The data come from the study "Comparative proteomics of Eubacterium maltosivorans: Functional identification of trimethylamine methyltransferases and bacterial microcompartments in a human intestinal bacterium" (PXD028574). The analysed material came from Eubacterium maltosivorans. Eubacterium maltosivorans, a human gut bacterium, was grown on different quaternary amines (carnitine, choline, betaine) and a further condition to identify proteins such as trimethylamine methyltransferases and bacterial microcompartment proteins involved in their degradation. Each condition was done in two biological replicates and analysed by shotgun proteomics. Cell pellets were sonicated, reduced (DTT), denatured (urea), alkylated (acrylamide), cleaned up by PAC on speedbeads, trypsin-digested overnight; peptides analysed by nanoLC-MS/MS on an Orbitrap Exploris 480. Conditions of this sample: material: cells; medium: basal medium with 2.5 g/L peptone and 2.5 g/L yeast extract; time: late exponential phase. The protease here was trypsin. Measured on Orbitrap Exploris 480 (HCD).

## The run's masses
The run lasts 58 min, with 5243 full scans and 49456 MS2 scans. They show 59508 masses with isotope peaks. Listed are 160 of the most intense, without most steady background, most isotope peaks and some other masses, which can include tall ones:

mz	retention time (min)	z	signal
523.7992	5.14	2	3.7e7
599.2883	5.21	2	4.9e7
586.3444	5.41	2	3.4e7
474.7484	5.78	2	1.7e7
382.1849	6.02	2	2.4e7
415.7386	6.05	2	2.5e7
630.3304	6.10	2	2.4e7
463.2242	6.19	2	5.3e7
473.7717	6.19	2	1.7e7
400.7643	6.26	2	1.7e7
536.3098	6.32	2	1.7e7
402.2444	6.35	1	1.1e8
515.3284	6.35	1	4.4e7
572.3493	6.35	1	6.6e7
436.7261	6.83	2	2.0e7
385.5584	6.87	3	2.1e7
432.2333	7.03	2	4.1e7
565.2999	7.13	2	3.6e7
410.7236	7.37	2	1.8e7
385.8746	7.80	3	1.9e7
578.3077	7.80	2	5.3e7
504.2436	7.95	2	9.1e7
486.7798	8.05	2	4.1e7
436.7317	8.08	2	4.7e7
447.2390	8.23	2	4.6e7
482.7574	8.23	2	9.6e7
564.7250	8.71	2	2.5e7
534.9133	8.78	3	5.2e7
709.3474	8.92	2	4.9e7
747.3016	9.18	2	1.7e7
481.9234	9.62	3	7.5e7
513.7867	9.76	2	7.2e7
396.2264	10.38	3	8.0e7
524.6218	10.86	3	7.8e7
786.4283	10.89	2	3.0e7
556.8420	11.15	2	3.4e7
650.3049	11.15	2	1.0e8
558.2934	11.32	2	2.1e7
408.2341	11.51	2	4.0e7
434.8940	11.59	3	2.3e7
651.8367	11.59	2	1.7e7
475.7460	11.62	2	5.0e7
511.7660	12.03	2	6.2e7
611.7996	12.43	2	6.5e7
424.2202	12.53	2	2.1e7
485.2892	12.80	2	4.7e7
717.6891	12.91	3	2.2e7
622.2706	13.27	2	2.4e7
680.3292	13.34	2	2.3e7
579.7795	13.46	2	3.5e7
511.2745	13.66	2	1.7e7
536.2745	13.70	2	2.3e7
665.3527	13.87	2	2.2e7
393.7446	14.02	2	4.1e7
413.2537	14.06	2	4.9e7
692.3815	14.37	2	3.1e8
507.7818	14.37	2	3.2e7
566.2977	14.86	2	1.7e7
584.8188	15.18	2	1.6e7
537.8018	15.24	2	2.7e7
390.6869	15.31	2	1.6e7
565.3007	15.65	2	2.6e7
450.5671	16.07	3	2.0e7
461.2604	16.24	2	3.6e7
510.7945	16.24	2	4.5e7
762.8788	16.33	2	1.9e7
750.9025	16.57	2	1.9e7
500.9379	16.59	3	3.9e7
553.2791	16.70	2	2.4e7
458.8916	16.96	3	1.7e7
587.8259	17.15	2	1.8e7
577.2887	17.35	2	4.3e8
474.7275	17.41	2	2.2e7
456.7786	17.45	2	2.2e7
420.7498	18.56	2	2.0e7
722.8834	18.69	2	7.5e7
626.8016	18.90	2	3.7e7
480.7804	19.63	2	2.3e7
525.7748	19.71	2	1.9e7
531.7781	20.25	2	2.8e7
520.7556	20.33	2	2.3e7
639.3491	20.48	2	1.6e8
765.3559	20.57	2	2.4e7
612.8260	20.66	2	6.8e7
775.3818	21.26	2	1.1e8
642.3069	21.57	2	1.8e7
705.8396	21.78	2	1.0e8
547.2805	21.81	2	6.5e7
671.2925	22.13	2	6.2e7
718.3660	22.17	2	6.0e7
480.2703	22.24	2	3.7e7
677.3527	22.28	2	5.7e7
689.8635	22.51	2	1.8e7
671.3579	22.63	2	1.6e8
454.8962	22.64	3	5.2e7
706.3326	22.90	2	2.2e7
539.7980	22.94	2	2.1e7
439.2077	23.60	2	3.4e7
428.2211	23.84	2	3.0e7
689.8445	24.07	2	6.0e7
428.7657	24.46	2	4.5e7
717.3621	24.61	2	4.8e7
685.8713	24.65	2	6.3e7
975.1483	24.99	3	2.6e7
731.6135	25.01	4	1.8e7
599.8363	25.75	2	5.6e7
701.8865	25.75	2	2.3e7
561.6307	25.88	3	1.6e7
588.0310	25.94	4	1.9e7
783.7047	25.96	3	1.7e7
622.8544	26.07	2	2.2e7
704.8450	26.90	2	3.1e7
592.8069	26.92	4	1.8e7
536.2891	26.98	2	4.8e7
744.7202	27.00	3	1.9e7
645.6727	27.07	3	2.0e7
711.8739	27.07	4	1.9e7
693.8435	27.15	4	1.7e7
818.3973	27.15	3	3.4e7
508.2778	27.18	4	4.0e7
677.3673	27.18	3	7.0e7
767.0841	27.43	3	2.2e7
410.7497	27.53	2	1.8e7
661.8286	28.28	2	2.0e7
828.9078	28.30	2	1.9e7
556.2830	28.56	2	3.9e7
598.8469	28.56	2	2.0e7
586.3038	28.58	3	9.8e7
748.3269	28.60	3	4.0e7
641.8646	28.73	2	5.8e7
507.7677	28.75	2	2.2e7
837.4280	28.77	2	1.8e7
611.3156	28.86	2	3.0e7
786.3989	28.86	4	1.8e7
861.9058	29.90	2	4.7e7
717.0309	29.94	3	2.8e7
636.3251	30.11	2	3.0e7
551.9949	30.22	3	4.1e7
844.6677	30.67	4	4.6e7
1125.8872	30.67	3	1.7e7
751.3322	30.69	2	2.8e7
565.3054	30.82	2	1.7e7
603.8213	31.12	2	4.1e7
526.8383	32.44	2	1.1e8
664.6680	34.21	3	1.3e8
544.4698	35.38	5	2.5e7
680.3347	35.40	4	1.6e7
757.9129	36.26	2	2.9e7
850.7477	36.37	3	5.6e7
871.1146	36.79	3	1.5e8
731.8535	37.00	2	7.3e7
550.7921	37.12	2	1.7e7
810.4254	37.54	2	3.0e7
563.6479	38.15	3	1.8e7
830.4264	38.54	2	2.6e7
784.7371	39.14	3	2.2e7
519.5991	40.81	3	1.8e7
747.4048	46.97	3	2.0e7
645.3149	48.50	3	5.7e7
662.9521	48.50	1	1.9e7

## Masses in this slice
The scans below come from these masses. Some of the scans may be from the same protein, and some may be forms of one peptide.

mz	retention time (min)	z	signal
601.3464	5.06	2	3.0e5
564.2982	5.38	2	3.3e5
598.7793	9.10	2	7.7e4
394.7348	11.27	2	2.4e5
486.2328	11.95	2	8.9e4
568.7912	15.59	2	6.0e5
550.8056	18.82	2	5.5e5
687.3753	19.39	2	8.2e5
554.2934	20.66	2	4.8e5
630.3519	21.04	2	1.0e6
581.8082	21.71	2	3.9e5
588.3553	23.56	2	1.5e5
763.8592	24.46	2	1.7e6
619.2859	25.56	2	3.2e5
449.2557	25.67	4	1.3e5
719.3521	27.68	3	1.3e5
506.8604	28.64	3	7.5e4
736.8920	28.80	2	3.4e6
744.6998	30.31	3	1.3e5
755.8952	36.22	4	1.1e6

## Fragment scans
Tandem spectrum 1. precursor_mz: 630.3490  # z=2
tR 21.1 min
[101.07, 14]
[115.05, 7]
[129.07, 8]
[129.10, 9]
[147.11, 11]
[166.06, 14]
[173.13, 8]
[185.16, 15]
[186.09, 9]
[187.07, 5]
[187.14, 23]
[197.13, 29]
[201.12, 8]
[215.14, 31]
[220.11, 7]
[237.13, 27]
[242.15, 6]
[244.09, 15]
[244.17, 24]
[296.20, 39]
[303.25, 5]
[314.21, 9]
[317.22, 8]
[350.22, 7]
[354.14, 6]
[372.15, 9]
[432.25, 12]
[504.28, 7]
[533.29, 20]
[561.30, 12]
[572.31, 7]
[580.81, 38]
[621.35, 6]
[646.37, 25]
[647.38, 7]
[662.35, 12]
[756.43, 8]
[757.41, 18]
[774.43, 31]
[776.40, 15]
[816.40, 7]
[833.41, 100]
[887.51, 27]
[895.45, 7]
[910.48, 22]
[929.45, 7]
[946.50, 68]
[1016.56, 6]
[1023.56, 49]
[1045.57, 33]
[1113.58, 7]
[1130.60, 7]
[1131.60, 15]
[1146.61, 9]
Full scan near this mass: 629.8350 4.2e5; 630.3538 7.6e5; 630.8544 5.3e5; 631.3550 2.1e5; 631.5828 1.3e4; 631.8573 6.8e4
Call: LTVLGNTGPYPK 0.90
Fragment ions:
y8	833.41
y9	946.50
b3-H2O	296.20
y10	1045.57
b2	215.14
b2-H2O	197.13
y2	244.17
a2	187.14
y7	776.40
y6	662.35
y5	561.30
y1	147.11
y1-H2O	129.10
y11	1146.61
b3	314.21
b8	756.43
int TV	201.12
int TV-CO	173.13
y4	504.28
y8-NH3	816.40
b11	1113.58
p-H2O^2+	621.35

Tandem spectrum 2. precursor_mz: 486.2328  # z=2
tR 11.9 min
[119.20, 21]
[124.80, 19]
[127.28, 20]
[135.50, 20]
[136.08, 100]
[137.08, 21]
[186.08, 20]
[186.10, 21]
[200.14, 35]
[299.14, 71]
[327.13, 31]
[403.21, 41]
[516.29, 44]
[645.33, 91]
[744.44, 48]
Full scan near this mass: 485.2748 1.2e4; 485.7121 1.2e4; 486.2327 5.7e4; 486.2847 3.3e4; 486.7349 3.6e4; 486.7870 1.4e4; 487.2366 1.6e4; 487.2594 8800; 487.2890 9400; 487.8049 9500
Call: YYEIGNGR 0.90
Fragment ions:
immonium Y	136.08
y6	645.33
a2	299.14
y5	516.29
y4	403.21
b2	327.13

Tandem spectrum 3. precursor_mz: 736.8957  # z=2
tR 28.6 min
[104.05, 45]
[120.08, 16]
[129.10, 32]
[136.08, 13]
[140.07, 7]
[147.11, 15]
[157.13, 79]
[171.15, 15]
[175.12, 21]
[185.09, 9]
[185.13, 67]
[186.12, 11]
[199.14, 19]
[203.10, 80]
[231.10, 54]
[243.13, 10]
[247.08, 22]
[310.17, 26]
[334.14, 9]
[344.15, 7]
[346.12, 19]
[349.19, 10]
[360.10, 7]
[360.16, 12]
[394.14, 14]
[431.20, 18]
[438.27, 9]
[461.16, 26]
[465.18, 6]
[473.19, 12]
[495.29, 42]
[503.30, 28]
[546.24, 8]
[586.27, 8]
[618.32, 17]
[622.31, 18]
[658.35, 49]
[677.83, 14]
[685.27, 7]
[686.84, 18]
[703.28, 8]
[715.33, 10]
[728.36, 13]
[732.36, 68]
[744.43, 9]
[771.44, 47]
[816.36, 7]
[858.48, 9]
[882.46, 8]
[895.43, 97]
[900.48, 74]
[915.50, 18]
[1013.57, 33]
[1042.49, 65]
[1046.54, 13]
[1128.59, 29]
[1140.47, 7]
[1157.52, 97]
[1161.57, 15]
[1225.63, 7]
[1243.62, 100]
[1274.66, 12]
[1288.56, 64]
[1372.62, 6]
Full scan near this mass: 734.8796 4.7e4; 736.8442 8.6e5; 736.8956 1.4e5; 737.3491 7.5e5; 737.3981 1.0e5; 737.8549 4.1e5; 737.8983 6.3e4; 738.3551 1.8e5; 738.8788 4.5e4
Call: VVLDMGNGTLANLR 0.90
Fragment ions:
immonium M	104.05
y1	175.12
b2	199.14
y9	915.50
a2	171.15
y11	1161.57
y10	1046.54
y12	1274.66
y8	858.48
y7	744.43

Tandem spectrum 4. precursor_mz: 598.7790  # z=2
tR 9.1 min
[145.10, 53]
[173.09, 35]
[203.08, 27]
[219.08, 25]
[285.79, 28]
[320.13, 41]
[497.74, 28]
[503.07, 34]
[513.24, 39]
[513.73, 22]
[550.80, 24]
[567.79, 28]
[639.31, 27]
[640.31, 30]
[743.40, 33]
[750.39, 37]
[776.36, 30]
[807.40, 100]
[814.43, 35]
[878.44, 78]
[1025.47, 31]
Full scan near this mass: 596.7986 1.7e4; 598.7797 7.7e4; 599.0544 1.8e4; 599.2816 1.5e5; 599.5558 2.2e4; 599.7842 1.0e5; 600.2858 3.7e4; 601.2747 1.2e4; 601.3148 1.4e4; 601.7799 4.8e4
Call: MAAFHNGTGYK 0.90
Fragment ions:
y7	776.36
y9^2+	497.74
y6	639.31
b2	203.08

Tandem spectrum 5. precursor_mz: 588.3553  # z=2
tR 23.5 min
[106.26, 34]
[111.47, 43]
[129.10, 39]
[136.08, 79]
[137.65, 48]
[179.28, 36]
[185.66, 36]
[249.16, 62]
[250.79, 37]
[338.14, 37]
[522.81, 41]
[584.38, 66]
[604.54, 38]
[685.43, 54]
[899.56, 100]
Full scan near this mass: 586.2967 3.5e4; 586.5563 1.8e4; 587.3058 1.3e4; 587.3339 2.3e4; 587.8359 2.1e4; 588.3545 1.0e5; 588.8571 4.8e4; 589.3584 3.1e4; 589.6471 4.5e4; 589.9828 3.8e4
Call: IYTLTPVIQK 0.90
Fragment ions:
y8	899.56
immonium Y	136.08
y5	584.38
a2	249.16
y6	685.43
y9-H2O^2+	522.81
y1-H2O	129.10

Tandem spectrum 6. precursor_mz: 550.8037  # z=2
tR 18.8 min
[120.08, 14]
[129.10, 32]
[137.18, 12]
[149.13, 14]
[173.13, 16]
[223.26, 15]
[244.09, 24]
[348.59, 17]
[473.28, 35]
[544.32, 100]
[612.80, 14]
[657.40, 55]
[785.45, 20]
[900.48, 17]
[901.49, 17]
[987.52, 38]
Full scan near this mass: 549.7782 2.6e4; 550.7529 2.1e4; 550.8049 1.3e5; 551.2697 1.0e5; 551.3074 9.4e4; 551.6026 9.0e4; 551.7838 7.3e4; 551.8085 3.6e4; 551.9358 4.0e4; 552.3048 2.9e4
Call: LSDQLAALNR 0.99
Fragment ions:
y5	544.32
y6	657.40
y9	987.52
y4	473.28
int DQ	244.09
y7	785.45
y8 iso1	901.49
y8	900.48
a2	173.13

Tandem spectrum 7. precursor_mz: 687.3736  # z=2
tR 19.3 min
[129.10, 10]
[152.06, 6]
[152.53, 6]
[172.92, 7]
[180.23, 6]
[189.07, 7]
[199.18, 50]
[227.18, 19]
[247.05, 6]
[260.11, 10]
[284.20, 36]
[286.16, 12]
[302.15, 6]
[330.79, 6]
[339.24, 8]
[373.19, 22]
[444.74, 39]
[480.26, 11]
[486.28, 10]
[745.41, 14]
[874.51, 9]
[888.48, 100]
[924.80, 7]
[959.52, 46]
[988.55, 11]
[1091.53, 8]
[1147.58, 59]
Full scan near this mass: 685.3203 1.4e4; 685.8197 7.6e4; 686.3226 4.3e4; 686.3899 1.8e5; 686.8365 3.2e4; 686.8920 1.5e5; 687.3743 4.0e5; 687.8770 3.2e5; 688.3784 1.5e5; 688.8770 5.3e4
Call: LLGMAPQQSSITK 0.90
Fragment ions:
y8	888.48
y11	1147.58
a2	199.18
y9	959.52
y8^2+	444.74
b3	284.20
int LGMA	373.19
b2	227.18
y9^2+	480.26
y1-H2O	129.10
b5	486.28
int GMA	260.11
int GM	189.07
int LGM	302.15

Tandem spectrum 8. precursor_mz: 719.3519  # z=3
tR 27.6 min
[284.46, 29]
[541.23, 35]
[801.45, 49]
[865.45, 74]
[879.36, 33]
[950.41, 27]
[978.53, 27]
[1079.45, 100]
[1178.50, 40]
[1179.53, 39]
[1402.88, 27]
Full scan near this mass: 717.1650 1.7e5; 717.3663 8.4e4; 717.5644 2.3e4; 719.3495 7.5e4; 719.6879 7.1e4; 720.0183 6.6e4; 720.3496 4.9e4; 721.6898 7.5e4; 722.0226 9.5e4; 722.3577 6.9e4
Call: TMTREEMAEVLSTNGM(ox)LVK 0.90
Fragment ions:
b9	1079.45
y8	865.45
y8-CH4SO	801.45
b10	1178.50
b7	879.36
b8	950.41
y9	978.53

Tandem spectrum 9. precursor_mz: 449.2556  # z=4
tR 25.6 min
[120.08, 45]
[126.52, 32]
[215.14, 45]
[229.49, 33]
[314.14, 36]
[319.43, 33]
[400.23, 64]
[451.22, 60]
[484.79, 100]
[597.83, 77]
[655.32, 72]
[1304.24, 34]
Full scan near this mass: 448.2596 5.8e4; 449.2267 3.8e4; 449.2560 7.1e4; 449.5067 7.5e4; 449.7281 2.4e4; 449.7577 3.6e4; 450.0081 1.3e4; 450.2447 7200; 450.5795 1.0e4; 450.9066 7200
Call: RLILTHFSPEISPQR 0.60
Fragment ions:
b8^2+	484.79
b10^2+	597.83
y3	400.23
immonium F	120.08
int LT	215.14
int SPE	314.14

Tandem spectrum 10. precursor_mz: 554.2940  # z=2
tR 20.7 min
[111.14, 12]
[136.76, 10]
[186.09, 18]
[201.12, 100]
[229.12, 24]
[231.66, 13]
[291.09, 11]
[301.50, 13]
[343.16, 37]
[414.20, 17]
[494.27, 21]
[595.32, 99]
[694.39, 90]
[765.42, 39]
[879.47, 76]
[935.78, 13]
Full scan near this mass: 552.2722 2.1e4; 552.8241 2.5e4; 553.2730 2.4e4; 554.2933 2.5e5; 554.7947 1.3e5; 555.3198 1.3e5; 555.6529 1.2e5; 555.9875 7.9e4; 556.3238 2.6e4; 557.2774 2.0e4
Call: DINAVTGYVR 0.99
Fragment ions:
a2	201.12
y5	595.32
y6	694.39
y8	879.47
y7	765.42
b3	343.16
b2	229.12
y4	494.27
int NA	186.09
b4	414.20

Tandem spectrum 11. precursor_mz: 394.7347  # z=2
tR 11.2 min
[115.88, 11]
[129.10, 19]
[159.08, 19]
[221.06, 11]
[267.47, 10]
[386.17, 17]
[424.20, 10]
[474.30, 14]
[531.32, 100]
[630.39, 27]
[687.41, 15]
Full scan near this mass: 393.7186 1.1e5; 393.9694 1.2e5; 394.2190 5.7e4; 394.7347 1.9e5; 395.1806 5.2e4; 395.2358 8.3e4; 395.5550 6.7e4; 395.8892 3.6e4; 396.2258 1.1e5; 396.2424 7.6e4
Call: TGVGVLSR 0.99
Fragment ions:
y5	531.32
y6	630.39
b2	159.08
y7	687.41
y4	474.30

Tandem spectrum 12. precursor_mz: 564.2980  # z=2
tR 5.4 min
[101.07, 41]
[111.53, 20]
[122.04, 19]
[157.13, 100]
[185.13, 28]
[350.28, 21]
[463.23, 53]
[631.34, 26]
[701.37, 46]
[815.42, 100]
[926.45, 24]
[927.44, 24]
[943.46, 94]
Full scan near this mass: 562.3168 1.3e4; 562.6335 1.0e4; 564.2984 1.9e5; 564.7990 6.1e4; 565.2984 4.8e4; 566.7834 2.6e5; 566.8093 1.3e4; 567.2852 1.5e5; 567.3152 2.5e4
Call: AIQNANNAGVR 0.90
Fragment ions:
a2	157.13
y8	815.42
y9	943.46
y7	701.37
immonium Q	101.07
b2	185.13
y9-NH3	926.45

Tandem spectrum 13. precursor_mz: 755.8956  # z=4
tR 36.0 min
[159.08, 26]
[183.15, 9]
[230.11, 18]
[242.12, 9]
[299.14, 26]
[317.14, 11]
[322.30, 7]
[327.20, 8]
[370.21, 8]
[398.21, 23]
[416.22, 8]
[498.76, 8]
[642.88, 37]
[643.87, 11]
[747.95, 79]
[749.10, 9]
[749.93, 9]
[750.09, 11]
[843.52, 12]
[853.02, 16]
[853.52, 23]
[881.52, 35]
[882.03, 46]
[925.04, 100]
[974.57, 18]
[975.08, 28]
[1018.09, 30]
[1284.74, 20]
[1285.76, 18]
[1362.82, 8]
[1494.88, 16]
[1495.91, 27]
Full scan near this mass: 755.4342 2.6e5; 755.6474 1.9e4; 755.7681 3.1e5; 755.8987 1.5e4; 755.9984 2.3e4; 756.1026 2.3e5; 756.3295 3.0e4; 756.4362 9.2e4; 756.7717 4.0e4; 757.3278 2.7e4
Call: no peptide assigned

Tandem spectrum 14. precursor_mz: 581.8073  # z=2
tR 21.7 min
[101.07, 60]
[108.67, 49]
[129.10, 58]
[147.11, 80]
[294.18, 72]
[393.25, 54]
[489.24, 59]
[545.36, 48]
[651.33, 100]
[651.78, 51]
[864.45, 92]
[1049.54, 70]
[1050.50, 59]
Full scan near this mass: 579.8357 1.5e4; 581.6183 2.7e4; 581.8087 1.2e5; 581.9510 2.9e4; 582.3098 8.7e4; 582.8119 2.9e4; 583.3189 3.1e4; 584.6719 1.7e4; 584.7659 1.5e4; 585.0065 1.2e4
Call: LGQNVEEVFK 0.99
Fragment ions:
y5	651.33
y7	864.45
y1	147.11
y2	294.18
y9	1049.54
immonium Q	101.07
y1-H2O	129.10
y3	393.25

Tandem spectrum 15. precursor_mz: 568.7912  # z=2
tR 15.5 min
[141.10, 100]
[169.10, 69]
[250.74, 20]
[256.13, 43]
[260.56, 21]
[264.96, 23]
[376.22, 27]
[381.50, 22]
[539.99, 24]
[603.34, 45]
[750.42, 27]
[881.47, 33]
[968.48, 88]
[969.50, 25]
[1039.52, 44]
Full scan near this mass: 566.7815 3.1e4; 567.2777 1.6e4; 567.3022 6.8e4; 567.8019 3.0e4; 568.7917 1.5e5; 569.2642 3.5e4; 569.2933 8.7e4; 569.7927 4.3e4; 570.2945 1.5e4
Call: PASMFVQTAGK 0.99
Fragment ions:
a2	141.10
y9	968.48
b2	169.10
y6	603.34
y10	1039.52
b3	256.13
y8	881.47
y7	750.42
y4	376.22

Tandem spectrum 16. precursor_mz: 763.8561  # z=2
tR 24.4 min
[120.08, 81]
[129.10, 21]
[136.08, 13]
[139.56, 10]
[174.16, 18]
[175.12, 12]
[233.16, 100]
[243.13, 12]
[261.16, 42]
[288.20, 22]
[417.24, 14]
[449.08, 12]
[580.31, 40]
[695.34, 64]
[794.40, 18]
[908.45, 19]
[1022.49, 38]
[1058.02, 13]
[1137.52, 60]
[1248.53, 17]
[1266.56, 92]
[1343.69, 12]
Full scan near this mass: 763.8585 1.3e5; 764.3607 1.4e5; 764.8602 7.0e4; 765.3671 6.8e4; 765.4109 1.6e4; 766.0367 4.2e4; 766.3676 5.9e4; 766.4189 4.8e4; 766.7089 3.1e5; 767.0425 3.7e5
Call: FLEDNNVDYELR 0.99
Fragment ions:
a2	233.16
y10	1266.56
immonium F	120.08
y5	695.34
y9	1137.52
b2	261.16
y4	580.31
y8	1022.49
y2	288.20
y7	908.45
y6	794.40
y10-H2O	1248.53
y3	417.24
immonium Y	136.08
int LE	243.13
y1	175.12

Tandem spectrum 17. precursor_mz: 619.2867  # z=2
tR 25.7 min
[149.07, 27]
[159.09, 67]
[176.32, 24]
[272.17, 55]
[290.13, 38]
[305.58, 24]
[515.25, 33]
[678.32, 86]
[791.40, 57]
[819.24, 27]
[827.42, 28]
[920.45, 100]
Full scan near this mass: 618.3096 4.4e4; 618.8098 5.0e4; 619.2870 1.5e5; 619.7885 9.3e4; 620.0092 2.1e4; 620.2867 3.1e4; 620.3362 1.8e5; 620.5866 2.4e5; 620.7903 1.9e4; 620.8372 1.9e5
Call: WMELYGGEPR 0.99
Fragment ions:
y8	920.45
y6	678.32
immonium W	159.09
y7	791.40
y2	272.17
a2	290.13
y5	515.25

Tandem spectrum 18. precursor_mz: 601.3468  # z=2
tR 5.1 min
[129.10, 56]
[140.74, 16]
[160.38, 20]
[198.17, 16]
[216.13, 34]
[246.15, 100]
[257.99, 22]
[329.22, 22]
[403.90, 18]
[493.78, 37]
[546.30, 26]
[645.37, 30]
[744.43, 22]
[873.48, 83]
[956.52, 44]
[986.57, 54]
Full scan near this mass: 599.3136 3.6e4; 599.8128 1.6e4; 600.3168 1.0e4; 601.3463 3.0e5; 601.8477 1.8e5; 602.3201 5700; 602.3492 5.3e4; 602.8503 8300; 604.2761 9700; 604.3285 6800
Call: SKIEVVKGDAR 0.99
Fragment ions:
y2	246.15
y8	873.48
y9	986.57
b9	956.52
y9^2+	493.78
b2	216.13
y6	645.37
y5	546.30
b3	329.22
y7	744.43

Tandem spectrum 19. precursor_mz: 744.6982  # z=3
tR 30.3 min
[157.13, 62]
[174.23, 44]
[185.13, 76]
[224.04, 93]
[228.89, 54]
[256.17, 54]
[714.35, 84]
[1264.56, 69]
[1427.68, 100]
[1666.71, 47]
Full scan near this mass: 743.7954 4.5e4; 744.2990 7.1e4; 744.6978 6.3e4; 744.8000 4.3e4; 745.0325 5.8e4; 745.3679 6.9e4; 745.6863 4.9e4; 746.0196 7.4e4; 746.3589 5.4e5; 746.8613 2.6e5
Call: ALAAETFTPGDWQYANAHLR 0.60
Fragment ions:
y12	1427.68
y12^2+	714.35
b2	185.13
a2	157.13
b3	256.17

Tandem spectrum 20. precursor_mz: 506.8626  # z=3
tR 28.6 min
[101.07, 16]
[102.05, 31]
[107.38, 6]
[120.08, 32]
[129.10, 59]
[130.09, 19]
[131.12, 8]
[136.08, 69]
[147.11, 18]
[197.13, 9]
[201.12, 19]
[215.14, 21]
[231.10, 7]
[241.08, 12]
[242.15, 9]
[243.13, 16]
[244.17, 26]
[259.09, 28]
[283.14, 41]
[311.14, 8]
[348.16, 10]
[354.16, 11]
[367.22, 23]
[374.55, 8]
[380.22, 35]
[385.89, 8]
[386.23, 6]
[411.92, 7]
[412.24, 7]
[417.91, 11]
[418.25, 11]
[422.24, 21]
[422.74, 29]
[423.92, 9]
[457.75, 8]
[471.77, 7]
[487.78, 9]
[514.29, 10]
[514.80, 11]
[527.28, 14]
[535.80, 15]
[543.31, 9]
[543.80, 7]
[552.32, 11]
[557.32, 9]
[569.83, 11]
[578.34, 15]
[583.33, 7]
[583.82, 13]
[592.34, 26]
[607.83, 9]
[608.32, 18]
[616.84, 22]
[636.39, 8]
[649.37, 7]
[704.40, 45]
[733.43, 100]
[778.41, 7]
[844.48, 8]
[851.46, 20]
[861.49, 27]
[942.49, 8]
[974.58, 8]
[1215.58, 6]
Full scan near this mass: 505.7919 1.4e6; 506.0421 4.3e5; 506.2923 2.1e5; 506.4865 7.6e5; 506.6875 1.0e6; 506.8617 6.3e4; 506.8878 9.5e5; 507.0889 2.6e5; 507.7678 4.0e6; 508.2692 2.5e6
Call: unassigned

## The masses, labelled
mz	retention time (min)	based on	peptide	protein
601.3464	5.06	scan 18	SKIEVVKGDAR	Phosphocarrier protein HPr (A0A4P9CBM9)
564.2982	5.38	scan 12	AIQNANNAGVR	MBL fold metallo-hydrolase (A0A4V1GMI0)
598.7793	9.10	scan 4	MAAFHNGTGYK	cas6
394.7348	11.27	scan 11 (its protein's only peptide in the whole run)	TGVGVLSR	cobT (rests on one peptide)
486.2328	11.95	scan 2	YYEIGNGR	MBL fold metallo-hydrolase (A0A4V1GMI0)
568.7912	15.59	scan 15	PASMFVQTAGK	Phosphocarrier protein HPr (A0A4P9CBM9)
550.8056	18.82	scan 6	LSDQLAALNR	UPF0246 protein CPZ25_008660 (A0A4P9C7A5)
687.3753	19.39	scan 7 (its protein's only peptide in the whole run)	LLGMAPQQSSITK	Riboflavin synthase (A0A4P9C7B9) (rests on one peptide)
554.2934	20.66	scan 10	DINAVTGYVR	ybaK
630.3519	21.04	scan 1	LTVLGNTGPYPK	MBL fold metallo-hydrolase (A0A4V1GMI0)
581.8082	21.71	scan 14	LGQNVEEVFK	ybaK
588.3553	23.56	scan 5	IYTLTPVIQK	cas6
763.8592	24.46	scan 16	FLEDNNVDYELR	Arsenate reductase family protein (A0A4P9CBA6)
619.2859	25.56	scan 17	WMELYGGEPR	Arsenate reductase family protein (A0A4P9CBA6)
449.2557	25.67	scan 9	RLILTHFSPEISPQR (uncertain)	MBL fold metallo-hydrolase (A0A4V1GMI0), if the peptide is right
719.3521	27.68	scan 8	TMTREEMAEVLSTNGM(ox)LVK	Arsenate reductase family protein (A0A4P9CBA6)
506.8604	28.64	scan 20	unknown	-
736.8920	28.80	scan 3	VVLDMGNGTLANLR	MBL fold metallo-hydrolase (A0A4V1GMI0)
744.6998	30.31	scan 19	ALAAETFTPGDWQYANAHLR (uncertain)	UPF0246 protein CPZ25_008660 (A0A4P9C7A5), if the peptide is right
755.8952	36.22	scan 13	unknown	-

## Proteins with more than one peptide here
- Scans 1, 2, 3 and 12: 4 peptides of MBL fold metallo-hydrolase (CPZ25_019220, A0A4V1GMI0). These scans cover residues 3-14, 31-44, 187-197 and 213-220 of its 236 residues. Scan 9 may belong here too.
- Scans 4 and 5: 2 peptides of CRISPR-associated endoribonuclease Cas6 (cas6, A0A4P9CD68). These scans cover residues 39-49 and 116-125 of its 230 residues.
- Scans 8, 16 and 17: 3 peptides of Arsenate reductase family protein (CPZ25_012495, A0A4P9CBA6). These scans cover residues 20-31, 46-55 and 76-94 of its 119 residues.
- Scans 10 and 14: 2 peptides of Cys-tRNA(Pro)/Cys-tRNA(Cys) deacylase (ybaK, A0A4P9C3Q8). These scans cover residues 43-52 and 95-104 of its 161 residues.
- Scans 15 and 18: 2 peptides of Phosphocarrier protein HPr (CPZ25_016910, A0A4P9CBM9). These scans cover residues 18-28 and 31-41 of its 88 residues.